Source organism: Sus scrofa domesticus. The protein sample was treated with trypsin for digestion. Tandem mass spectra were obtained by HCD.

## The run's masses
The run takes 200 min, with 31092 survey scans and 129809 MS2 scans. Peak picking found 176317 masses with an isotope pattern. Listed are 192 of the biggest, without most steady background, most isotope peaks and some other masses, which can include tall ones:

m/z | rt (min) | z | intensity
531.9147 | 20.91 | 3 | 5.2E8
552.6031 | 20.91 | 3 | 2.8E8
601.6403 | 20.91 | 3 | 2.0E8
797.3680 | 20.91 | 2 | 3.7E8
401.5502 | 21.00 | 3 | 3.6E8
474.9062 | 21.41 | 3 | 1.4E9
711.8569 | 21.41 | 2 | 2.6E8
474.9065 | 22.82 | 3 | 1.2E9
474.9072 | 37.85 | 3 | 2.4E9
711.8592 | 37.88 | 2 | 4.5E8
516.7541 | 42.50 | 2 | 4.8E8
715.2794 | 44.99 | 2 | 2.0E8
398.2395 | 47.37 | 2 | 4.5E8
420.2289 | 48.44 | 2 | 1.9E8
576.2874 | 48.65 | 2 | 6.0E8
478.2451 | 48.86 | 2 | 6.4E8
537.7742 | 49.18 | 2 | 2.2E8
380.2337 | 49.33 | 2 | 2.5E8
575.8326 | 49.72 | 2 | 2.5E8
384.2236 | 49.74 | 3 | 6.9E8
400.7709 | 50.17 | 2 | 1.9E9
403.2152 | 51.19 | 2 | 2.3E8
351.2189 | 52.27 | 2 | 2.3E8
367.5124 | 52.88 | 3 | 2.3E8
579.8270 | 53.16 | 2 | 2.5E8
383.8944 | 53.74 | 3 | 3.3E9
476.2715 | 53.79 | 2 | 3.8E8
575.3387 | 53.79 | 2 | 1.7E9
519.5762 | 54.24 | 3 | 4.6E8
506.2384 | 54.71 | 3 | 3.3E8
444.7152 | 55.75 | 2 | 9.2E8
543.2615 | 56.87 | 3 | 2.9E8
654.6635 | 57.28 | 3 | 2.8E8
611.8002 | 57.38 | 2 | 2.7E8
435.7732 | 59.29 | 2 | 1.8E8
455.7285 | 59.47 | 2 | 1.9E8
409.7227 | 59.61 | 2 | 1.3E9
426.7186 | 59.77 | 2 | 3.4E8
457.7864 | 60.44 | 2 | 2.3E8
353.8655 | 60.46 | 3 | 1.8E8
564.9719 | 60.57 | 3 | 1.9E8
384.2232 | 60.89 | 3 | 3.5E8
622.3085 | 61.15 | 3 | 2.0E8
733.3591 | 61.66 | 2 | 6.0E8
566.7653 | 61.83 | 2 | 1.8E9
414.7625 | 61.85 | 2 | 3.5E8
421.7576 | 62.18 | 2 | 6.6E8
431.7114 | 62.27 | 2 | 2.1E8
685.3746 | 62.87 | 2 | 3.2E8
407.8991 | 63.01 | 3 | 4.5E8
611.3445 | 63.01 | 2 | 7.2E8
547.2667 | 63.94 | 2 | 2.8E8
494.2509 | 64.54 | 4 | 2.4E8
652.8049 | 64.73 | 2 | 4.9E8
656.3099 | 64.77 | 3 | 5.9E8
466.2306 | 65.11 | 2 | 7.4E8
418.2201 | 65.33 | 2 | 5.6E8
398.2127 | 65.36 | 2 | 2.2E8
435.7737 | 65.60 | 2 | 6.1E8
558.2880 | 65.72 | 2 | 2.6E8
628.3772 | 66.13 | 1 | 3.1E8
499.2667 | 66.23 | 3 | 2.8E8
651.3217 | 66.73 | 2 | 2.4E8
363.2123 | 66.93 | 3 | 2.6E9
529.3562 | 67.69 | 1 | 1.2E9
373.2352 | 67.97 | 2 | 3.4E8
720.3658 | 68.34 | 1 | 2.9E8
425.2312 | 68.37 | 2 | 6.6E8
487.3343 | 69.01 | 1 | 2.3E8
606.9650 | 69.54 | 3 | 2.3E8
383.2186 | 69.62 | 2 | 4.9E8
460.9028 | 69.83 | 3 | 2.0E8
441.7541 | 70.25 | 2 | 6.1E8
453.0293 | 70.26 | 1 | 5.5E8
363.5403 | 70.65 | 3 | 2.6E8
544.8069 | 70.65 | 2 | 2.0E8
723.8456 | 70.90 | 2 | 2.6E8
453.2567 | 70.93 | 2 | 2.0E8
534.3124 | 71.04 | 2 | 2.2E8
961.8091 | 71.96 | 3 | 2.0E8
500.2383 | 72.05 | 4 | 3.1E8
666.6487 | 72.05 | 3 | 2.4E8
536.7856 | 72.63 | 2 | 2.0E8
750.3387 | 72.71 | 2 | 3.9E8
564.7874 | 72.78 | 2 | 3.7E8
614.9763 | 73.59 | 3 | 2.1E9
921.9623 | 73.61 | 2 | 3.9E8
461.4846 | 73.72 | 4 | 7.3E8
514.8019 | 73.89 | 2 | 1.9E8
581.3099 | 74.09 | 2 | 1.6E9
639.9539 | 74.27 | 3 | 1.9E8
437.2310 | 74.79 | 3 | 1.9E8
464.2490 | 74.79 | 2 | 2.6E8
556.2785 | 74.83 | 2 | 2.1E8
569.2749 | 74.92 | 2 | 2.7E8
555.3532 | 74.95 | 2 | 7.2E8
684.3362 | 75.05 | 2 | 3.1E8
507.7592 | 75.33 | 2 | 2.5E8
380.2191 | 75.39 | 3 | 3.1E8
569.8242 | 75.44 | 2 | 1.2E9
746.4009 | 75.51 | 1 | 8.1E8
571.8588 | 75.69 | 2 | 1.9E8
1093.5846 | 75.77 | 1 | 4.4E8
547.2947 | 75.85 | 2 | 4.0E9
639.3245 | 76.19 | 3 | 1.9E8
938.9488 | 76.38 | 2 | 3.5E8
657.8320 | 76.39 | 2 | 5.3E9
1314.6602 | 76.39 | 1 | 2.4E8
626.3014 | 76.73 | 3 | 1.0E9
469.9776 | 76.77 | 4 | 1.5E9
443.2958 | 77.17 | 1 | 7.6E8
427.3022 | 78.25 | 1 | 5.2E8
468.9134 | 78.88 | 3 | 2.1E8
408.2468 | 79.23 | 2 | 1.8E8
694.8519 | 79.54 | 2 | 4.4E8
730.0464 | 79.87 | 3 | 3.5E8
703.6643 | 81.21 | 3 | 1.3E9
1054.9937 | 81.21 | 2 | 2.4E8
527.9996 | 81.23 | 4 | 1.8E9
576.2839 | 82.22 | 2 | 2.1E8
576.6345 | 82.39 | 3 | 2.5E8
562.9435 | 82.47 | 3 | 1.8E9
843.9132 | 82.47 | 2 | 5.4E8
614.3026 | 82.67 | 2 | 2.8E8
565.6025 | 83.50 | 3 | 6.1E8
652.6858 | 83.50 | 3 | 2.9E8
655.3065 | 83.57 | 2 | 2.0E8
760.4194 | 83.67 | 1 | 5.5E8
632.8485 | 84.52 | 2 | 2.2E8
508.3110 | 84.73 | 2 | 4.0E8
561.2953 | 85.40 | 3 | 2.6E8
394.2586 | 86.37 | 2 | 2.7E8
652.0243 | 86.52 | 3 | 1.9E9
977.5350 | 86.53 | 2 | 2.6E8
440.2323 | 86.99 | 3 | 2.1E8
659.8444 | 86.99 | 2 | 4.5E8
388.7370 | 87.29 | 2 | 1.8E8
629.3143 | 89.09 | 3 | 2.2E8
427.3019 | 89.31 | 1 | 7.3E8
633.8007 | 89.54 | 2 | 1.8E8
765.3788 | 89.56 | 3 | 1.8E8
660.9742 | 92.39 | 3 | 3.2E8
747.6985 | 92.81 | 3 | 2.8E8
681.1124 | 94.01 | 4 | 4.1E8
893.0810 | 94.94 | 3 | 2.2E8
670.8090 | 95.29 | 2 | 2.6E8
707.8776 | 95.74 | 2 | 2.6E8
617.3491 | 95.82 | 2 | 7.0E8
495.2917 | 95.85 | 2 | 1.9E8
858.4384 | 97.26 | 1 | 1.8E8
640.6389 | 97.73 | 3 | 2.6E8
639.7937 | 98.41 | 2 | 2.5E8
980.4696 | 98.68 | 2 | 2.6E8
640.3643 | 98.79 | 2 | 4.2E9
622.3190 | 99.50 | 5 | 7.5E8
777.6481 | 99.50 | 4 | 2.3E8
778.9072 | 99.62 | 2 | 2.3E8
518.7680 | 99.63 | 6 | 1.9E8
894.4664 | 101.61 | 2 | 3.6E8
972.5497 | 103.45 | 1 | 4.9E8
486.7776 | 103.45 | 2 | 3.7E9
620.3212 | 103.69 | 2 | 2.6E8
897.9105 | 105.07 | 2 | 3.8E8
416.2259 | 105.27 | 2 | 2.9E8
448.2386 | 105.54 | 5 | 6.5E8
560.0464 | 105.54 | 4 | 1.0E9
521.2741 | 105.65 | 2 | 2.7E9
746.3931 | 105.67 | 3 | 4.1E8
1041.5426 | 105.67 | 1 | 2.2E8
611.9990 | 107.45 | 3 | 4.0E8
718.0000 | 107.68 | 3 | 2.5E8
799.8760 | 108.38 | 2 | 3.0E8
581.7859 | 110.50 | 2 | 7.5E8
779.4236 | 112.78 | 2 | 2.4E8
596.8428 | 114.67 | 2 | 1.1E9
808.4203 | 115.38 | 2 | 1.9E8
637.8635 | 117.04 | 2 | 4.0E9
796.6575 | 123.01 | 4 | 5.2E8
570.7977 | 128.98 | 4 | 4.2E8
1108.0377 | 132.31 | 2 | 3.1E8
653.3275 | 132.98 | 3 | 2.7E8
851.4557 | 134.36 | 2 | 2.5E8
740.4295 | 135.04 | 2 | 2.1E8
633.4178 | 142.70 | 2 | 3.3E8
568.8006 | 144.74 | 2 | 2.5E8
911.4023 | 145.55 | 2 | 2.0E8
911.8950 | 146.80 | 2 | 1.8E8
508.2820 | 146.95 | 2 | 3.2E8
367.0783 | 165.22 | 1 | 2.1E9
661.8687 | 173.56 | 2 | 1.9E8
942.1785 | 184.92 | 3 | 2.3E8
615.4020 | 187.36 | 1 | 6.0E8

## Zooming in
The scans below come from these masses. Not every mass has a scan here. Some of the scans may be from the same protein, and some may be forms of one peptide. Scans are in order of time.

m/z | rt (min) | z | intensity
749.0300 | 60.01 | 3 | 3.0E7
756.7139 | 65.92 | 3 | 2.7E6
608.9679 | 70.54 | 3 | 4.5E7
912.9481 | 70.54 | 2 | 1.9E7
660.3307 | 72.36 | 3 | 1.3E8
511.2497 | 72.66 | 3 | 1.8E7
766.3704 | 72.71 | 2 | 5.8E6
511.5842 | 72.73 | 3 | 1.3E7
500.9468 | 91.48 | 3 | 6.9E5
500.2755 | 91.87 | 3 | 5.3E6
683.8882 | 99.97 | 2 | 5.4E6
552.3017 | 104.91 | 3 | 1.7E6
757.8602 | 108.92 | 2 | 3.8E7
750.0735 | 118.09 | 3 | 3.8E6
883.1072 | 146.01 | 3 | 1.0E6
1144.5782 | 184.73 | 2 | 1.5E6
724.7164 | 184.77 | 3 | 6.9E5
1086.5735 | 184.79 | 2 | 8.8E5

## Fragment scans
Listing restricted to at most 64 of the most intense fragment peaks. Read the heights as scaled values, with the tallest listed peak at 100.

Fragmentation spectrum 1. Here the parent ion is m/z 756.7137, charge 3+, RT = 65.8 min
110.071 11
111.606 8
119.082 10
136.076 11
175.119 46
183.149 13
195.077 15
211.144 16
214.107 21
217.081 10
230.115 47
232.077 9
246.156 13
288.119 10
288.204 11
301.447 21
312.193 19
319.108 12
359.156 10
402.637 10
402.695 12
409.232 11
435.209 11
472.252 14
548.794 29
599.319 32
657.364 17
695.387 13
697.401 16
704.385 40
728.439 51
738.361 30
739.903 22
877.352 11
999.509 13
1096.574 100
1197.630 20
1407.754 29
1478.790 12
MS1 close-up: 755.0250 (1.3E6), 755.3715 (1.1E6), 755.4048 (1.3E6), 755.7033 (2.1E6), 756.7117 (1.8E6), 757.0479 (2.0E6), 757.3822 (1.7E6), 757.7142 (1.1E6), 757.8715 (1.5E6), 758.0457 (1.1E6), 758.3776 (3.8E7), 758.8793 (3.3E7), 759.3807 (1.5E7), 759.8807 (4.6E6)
Match: TQESC(cam)AIAPLTPSQSPKPEAR
Estimated probability: 0.99
Protein: Heat shock 70 kDa protein 12B (A0A8D1C7G1)
Peak identities: 1096.57: y10; 230.12: b2; 175.12: y1; 704.39: y13^2; 599.32: y11^2; 548.79: y10^2; 1407.75: y13; 739.90: y14^2; 1197.63: y11; 312.19: int. PLT; 211.14: int. PL; 697.40: y6; 472.25: y4; 999.51: y9; 695.39: y13-18^2; 183.15: int. PL-28; 246.16: y2; 1478.79: y14; 319.11: int. SC(cam)A; 217.08: int. ES; 359.16: b3; 232.08: int. C(cam)A

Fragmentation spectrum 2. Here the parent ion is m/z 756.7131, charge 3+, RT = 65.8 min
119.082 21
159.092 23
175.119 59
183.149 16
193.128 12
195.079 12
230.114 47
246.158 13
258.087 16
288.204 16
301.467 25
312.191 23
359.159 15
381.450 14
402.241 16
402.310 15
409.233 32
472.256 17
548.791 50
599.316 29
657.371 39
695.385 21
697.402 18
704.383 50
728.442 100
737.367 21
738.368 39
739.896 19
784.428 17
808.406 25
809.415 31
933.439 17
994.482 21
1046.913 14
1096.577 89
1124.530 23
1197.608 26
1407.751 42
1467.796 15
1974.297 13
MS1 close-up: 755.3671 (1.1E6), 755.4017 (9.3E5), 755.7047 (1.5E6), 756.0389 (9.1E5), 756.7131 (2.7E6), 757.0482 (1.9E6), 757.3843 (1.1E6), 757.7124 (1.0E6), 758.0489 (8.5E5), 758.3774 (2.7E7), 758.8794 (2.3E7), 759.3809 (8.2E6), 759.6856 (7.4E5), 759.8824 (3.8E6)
The same precursor as scan 1 and at about the same time. The peaks in common include scan 1's y6, y10, y10^2, y11, y11^2, y13, y13^2 and y14^2.
Match: TQESC(cam)AIAPLTPSQSPKPEAR
Estimated probability: 0.99
Protein: Heat shock 70 kDa protein 12B (A0A8D1C7G1)
Peak identities: 1096.58: y10; 175.12: y1; 548.79: y10^2; 704.38: y13^2; 230.11: b2; 1407.75: y13; 599.32: y11^2; 1197.61: y11; 312.19: int. PLT; 695.39: y13-18^2; 739.90: y14^2; 697.40: y6; 784.43: y7; 472.26: y4; 359.16: b3; 246.16: y2

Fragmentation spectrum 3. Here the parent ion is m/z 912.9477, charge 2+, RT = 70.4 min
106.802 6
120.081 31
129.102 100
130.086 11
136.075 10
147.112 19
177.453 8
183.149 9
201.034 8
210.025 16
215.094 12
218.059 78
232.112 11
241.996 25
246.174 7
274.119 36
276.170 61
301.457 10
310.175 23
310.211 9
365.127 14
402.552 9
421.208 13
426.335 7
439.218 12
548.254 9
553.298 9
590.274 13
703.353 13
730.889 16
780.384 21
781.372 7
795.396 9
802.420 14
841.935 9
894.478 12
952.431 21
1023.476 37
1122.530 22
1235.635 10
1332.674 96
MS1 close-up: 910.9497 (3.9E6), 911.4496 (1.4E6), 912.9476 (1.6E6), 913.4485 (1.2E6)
Match: GC(cam)FKPIVAGDQNVEYK
Estimated probability: 0.99
Protein: Four and a half LIM domains protein 1 (F6PXR6)
Peak identities: 129.10: y1-18; 1332.67: y12; 218.06: b2; 276.17: int. FK; 1023.48: y9; 120.08: imm(F); 310.18: y2; 1122.53: y10; 780.38: y6; 952.43: y8; 147.11: y1; 730.89: y13^2; 802.42: b7; 365.13: b3; 590.27: b5; 703.35: b6; 421.21: y3-18; 439.22: y3; 130.09: y1-17; 1235.64: y11; 136.08: imm(Y); 553.30: int. PIVAGD; 310.21: int. PIV

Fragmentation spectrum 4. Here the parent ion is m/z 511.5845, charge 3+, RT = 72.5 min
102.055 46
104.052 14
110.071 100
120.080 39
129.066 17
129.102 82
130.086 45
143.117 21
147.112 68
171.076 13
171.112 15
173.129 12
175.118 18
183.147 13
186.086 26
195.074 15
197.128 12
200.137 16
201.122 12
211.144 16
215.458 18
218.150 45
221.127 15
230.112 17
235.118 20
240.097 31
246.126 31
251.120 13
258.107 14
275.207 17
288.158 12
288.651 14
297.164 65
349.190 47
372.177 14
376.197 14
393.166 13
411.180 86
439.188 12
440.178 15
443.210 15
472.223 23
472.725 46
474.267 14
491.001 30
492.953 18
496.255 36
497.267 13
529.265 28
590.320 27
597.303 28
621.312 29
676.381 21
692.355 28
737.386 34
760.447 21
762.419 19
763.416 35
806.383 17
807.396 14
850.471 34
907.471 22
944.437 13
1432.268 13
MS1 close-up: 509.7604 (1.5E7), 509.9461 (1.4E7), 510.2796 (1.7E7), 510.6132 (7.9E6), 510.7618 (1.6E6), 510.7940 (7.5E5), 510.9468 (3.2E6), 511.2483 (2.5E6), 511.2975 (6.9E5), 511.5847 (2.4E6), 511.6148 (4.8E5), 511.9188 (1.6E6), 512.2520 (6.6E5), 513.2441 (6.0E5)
Match: C(cam)LHPLANETFMAK selected as M+1
Estimated probability: 0.99
Protein: Four and a half LIM domains protein 1 (F6PXR6)
Peak identities: 110.07: imm(H); 411.18: b3; 129.10: y1-18; 147.11: y1; 349.19: y3; 102.06: imm(E); 130.09: y1-17; 218.15: y2; 120.08: imm(F); 496.26: y4; 246.13: a2; 621.31: b5; 597.30: y5; 692.36: b6; 806.38: b7; 200.14: y2-18; 104.05: imm(M); 393.17: b3-18; 201.12: y2-17

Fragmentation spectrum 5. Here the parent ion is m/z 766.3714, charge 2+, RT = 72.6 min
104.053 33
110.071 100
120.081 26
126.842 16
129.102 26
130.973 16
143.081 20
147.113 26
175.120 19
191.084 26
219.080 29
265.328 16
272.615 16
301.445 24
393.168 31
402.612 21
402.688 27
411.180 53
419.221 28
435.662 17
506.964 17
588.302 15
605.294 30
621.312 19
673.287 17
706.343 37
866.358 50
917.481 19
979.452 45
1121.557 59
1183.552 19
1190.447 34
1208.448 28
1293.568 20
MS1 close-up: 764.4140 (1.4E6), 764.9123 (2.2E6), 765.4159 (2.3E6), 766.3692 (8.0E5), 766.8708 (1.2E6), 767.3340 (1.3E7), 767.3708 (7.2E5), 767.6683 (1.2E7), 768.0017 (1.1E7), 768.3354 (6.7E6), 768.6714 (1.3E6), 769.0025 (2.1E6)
Match: C(cam)LHPLANETFMAK
Estimated probability: 0.90
Protein: Four and a half LIM domains protein 1 (F6PXR6)
Peak identities: 110.07: imm(H); 1121.56: y10; 411.18: b3; 104.05: imm(M); 393.17: b3-18; 147.11: y1; 129.10: y1-18; 120.08: imm(F); 1183.55: b10; 621.31: b5

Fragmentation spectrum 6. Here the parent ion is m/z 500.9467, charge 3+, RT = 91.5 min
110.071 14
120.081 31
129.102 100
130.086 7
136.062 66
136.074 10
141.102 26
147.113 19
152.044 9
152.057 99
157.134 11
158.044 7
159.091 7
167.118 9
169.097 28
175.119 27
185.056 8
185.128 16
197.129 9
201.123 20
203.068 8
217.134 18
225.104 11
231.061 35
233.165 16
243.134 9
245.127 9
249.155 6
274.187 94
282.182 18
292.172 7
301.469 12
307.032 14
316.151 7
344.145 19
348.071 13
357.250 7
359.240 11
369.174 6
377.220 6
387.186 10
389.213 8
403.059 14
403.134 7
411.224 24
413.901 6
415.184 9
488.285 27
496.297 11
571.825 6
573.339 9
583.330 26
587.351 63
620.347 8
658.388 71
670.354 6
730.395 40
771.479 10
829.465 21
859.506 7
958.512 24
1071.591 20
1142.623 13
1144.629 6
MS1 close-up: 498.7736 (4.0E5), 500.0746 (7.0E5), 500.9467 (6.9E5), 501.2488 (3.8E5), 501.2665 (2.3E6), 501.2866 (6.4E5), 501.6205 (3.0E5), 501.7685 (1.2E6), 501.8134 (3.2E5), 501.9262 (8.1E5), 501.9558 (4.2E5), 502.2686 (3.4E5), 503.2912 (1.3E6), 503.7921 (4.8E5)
Match: KMPALEVFSHALR selected as M+2
Estimated probability: 0.99
Protein: Heat shock 70 kDa protein 12B (A0A8D1C7G1)
Peak identities: 730.40: y6; 120.08: imm(F); 175.12: y1; 583.33: y5; 411.22: int. PALE; 958.51: y8; 829.47: y7; 1071.59: y9; 282.18: int. PAL; 110.07: imm(H); 1142.62: y10; 496.30: y4; 359.24: y3; 620.35: y11^2; 292.17: y5^2; 670.35: b6; 413.90: y11^3; 571.83: y10^2

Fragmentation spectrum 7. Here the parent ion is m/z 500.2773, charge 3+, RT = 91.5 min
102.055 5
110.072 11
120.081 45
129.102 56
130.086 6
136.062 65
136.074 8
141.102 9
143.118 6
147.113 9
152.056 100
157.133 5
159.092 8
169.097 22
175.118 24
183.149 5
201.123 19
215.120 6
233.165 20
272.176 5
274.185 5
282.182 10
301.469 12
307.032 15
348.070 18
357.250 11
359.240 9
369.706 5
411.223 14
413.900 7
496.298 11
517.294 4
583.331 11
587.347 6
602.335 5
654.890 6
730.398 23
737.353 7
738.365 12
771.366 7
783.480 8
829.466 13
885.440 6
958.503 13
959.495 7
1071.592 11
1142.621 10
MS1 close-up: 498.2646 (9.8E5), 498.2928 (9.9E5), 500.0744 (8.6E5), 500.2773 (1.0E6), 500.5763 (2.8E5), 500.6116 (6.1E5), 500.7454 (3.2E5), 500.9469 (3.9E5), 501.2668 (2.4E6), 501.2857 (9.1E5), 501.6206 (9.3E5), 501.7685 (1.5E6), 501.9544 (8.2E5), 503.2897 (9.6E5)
Match: KMPALEVFSHALR
Estimated probability: 0.99
Protein: Heat shock 70 kDa protein 12B (A0A8D1C7G1)
Peak identities: 120.08: imm(F); 175.12: y1; 730.40: y6; 411.22: int. PALE; 958.50: y8; 829.47: y7; 1071.59: y9; 496.30: y4; 583.33: y5; 110.07: imm(H); 1142.62: y10; 282.18: int. PAL; 359.24: y3; 413.90: y11^3; 102.06: imm(E)

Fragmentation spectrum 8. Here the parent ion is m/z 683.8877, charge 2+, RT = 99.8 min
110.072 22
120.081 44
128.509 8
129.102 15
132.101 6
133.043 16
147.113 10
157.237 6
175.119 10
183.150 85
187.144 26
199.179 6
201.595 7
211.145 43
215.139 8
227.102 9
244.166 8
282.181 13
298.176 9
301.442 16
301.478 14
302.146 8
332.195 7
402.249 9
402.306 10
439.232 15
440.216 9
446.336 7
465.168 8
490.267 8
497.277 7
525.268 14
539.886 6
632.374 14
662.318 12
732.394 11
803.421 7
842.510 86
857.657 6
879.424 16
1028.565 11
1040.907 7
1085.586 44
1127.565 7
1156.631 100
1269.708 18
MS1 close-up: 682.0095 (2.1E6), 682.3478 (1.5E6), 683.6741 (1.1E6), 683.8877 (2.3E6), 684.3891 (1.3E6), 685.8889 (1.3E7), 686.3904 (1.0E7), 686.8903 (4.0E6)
Match: PLAGGEPISLGSLR
Estimated probability: 0.99
Protein: Glutathione peroxidase 1 (GPX1, Q8MJ14)
Peak identities: 1156.63: y12; 842.51: y8; 183.15: a2; 1085.59: y11; 211.15: b2; 1269.71: y13; 525.27: b6; 632.37: y6; 282.18: b3; 1028.57: y10; 175.12: y1; 298.18: int. PIS; 227.10: int. EP

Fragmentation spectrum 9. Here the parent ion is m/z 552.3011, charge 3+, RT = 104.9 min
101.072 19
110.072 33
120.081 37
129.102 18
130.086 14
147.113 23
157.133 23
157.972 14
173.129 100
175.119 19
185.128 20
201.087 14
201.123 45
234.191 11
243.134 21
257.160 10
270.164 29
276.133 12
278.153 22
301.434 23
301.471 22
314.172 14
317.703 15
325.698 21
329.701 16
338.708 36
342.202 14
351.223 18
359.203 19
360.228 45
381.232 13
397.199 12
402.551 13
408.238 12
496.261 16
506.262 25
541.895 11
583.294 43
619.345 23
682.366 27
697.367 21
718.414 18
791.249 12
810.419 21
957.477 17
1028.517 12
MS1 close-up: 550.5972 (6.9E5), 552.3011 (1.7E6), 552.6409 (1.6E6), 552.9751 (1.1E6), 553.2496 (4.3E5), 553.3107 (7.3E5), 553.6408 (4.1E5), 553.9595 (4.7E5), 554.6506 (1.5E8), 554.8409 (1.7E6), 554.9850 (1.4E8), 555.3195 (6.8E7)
Match: SLLALEAFQVSHPSR
Estimated probability: 0.99
Protein: maleylacetoacetate isomerase (GSTZ1, A0A8D1MYG3)
Peak identities: 173.13: a2; 201.12: b2; 583.29: y5; 120.08: imm(F); 110.07: imm(H); 682.37: y6; 157.13: int. LA-28; 810.42: y7; 243.13: int. LE; 185.13: int. LA; 175.12: y1; 101.07: imm(Q); 359.20: y3; 496.26: y4; 314.17: int. ALE; 201.09: int. EA; 1028.52: y9; 397.20: y7-17^2; 276.13: int. FQ

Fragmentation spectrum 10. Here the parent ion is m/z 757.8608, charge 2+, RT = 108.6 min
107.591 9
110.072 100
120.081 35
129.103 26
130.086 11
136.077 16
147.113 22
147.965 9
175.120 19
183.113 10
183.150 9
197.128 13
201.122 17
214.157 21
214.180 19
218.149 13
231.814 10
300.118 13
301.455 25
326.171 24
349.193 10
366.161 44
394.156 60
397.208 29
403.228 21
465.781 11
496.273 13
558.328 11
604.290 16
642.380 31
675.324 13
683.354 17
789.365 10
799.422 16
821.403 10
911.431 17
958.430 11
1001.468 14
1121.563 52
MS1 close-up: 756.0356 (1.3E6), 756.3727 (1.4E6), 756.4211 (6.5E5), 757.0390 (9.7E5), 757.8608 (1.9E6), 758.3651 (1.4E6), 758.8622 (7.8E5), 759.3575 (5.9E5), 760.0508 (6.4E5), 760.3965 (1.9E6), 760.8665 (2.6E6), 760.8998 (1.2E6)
Relative to scan 5, the neutral mass is about 17.02 Da lighter. Recurring here: scan 5's y1 and y10. Shifted by that mass: that scan's b3 to 394.16, b5 to 604.29.
Match: C(pyrocam)LHPLANETFMAK
Estimated probability: 0.70
Protein: Four and a half LIM domains protein 1 (F6PXR6), if the peptide is right
Peak identities: 110.07: imm(H); 394.16: b3; 1121.56: y10; 366.16: a3; 120.08: imm(F); 129.10: y1-18; 147.11: y1; 911.43: y8; 201.12: y2-17; 604.29: b5; 1001.47: b9-18; 218.15: y2; 675.32: b6; 130.09: y1-17; 789.37: b7; 349.19: y3

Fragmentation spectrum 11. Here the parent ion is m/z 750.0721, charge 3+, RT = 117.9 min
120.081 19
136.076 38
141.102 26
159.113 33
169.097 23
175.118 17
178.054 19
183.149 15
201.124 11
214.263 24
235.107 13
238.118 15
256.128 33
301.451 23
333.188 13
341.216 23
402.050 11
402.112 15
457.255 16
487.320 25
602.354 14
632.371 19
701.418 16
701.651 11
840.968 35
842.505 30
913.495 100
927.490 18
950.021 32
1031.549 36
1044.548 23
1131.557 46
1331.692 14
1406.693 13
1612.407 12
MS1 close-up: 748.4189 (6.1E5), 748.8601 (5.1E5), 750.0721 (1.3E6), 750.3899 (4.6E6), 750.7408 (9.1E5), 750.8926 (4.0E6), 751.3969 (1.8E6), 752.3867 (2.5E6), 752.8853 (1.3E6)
Against scan 8, this peptide measures about 881.43 Da heavier. The peaks in common include scan 8's y1, y6 and y8. Moved by the same mass: that scan's b6 to 1406.69 (b14 here).
Match: SVYAFSARPLAGGEPISLGSLR
Estimated probability: 0.90
Protein: Glutathione peroxidase 1 (GPX1, Q8MJ14)
Peak identities: 136.08: imm(Y); 1031.55: y20^2; 840.97: y17^2; 159.11: a2; 950.02: y19^2; 842.51: y8; 169.10: b2-18; 632.37: y6; 120.08: imm(F); 175.12: y1; 1406.69: b14

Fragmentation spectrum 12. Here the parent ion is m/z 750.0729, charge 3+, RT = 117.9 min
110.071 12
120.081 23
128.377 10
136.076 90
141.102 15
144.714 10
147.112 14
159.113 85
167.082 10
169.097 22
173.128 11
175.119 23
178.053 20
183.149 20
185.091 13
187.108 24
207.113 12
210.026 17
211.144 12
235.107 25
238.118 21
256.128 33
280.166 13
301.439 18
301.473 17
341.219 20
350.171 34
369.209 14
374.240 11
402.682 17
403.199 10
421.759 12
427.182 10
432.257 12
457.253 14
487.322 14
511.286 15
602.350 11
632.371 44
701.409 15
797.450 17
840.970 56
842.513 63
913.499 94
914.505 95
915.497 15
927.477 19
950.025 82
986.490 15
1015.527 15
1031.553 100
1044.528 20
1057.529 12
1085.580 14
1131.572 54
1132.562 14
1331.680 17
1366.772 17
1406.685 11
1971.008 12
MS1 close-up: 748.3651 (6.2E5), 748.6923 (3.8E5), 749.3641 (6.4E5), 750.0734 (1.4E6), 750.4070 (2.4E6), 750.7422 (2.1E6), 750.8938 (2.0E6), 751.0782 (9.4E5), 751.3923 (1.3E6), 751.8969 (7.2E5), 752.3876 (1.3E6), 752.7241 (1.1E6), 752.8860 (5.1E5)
Same precursor as scan 11 and at about the same time. Recurring here: scan 11's y1, y6, y8, y17^2, y19^2 and y20^2.
Match: SVYAFSARPLAGGEPISLGSLR
Estimated probability: 0.99
Protein: Glutathione peroxidase 1 (GPX1, Q8MJ14)
Peak identities: 1031.55: y20^2; 914.51: y18^2; 136.08: imm(Y); 159.11: a2; 950.03: y19^2; 842.51: y8; 840.97: y17^2; 632.37: y6; 350.17: b3; 235.11: int. YA; 187.11: b2; 120.08: imm(F); 175.12: y1; 169.10: b2-18; 183.15: int. PL-28; 1366.77: y14; 797.45: y16^2; 421.76: y8^2; 207.11: int. YA-28; 211.14: int. PL; 432.26: y4; 403.20: b4-18

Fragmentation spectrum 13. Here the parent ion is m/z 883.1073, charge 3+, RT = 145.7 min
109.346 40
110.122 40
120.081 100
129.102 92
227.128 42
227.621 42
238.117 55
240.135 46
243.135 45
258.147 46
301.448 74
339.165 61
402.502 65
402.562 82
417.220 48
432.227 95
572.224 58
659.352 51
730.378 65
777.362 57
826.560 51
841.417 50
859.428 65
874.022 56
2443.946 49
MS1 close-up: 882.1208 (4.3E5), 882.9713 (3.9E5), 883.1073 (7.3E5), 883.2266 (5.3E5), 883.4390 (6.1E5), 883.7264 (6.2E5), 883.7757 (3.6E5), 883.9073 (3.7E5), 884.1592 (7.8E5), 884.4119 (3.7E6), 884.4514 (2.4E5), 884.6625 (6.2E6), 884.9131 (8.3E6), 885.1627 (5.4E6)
Match: PSSLLGSTMPASTSASALQEALENAGR selected as M+1
Estimated probability: 0.35
Peak identities: 859.43: y8; 730.38: y7; 659.35: y6; 841.42: y8-18; 417.22: y4

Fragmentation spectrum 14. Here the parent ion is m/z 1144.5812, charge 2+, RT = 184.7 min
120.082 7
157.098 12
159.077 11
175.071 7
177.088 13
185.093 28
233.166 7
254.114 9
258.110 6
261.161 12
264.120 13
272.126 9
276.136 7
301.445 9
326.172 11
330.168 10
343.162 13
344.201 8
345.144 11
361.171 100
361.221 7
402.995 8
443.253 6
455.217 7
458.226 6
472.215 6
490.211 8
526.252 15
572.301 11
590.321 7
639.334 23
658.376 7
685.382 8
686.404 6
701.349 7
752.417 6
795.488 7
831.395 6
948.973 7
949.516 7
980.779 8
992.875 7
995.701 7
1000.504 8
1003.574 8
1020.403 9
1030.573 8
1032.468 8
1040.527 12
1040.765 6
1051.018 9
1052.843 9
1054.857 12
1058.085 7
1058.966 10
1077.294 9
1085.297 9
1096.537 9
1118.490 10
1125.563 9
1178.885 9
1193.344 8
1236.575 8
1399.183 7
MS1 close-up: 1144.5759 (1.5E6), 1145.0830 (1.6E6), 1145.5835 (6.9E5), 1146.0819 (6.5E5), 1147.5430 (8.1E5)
Match: FLTIDIEPDIEALLSQEPSSA
Estimated probability: 0.90
Protein: Glutathione peroxidase 1 (GPX1, Q8MJ14)
Peak identities: 361.17: y4; 639.33: int. PDIEAL; 526.25: int. PDIEA; 343.16: y4-18; 177.09: y2; 264.12: y3; 261.16: b2; 345.14: int. SQE; 326.17: int. PDI; 159.08: y2-18; 330.17: int. TID; 254.11: int. PSS-18; 272.13: int. PSS; 344.20: b3-18; 490.21: y5; 590.32: b5; 233.17: a2; 120.08: imm(F); 455.22: int. DIEP; 443.25: int. LTID; 458.23: int. LSQE

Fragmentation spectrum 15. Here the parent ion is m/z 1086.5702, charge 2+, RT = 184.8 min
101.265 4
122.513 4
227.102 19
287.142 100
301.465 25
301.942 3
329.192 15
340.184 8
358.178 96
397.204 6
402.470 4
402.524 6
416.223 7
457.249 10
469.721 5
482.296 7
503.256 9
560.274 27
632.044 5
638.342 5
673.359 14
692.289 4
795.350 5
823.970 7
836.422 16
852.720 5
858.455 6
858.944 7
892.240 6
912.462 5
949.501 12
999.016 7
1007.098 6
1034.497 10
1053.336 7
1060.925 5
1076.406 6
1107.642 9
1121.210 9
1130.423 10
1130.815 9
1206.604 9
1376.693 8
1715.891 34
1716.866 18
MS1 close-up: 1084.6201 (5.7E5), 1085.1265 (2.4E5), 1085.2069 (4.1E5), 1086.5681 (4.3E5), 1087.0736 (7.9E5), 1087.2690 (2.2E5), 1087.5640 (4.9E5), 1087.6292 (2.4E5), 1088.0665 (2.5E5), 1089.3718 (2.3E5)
Match: (ac)-MLAVPELGLQELYIGSSPGR
Estimated probability: 0.99
Protein: Heat shock 70 kDa protein 12B (A0A8D1C7G1)
Peak identities: 287.14: b2; 358.18: b3; 1715.89: y16; 560.27: y6; 227.10: int. PE; 836.42: y8; 329.19: y3; 673.36: y7; 949.50: y9; 457.25: b4; 503.26: y5; 1206.60: y11; 1376.69: y13; 340.18: int. PEL; 416.22: y4; 397.20: int. AVPE; 858.46: y16^2

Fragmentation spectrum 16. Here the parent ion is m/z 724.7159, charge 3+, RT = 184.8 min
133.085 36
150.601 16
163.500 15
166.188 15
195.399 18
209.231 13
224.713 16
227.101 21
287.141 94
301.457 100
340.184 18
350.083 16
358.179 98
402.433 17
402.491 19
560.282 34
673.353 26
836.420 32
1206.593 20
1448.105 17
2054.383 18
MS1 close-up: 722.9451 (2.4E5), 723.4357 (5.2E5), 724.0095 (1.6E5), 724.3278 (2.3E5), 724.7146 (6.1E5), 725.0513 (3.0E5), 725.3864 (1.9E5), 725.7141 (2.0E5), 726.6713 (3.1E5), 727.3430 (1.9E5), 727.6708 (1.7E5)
The same neutral mass as scan 15, at another charge and at about the same time. Recurring here: that scan's b2, b3, y6, y7, y8 and y11.
Match: (ac)-MLAVPELGLQELYIGSSPGR
Estimated probability: 0.90
Protein: Heat shock 70 kDa protein 12B (A0A8D1C7G1)
Peak identities: 358.18: b3; 287.14: b2; 560.28: y6; 836.42: y8; 673.35: y7; 227.10: int. PE; 1206.59: y11; 340.18: int. PEL

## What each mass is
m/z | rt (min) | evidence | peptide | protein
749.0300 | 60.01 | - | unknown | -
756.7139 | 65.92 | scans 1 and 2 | TQESC(cam)AIAPLTPSQSPKPEAR | Heat shock 70 kDa protein 12B (A0A8D1C7G1)
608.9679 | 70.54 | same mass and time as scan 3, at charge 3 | GC(cam)FKPIVAGDQNVEYK | Four and a half LIM domains protein 1 (F6PXR6)
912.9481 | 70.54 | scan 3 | GC(cam)FKPIVAGDQNVEYK | Four and a half LIM domains protein 1 (F6PXR6)
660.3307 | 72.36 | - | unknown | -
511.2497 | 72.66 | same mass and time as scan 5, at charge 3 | C(cam)LHPLANETFMAK | Four and a half LIM domains protein 1 (F6PXR6)
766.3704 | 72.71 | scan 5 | C(cam)LHPLANETFMAK | Four and a half LIM domains protein 1 (F6PXR6)
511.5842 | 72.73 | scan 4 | C(cam)LHPLANETFMAK selected as M+1 | Four and a half LIM domains protein 1 (F6PXR6)
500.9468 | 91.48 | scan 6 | KMPALEVFSHALR selected as M+2 | Heat shock 70 kDa protein 12B (A0A8D1C7G1)
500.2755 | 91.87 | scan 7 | KMPALEVFSHALR | Heat shock 70 kDa protein 12B (A0A8D1C7G1)
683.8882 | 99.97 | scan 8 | PLAGGEPISLGSLR | GPX1
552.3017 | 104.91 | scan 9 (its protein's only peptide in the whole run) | SLLALEAFQVSHPSR | GSTZ1 (rests on one peptide)
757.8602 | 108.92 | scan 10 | C(pyrocam)LHPLANETFMAK (uncertain) | Four and a half LIM domains protein 1 (F6PXR6), if the peptide is right
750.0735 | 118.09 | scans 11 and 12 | SVYAFSARPLAGGEPISLGSLR | GPX1
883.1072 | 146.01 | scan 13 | PSSLLGSTMPASTSASALQEALENAGR selected as M+1 (only a guess) | -
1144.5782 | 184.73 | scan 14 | FLTIDIEPDIEALLSQEPSSA | GPX1
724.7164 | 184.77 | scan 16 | (ac)-MLAVPELGLQELYIGSSPGR | Heat shock 70 kDa protein 12B (A0A8D1C7G1)
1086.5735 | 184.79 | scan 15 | (ac)-MLAVPELGLQELYIGSSPGR | Heat shock 70 kDa protein 12B (A0A8D1C7G1)

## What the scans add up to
- Scans 1, 2, 6, 7, 15 and 16: 3 peptides of Heat shock 70 kDa protein 12B (A0A8D1C7G1). These scans cover residues 1-20, 32-52 and 138-150 of its 660 residues.
- Scans 3, 4 and 5: 2 peptides of Four and a half LIM domains protein 1 (F6PXR6). These scans cover residues 115-127 and 147-162 of its 324 residues. Scan 10 may belong here too.
- Scans 8, 11, 12 and 14: 3 peptides of Glutathione peroxidase 1 (GPX1, Q8MJ14). These scans cover residues 18-39 and 186-206 of its 206 residues.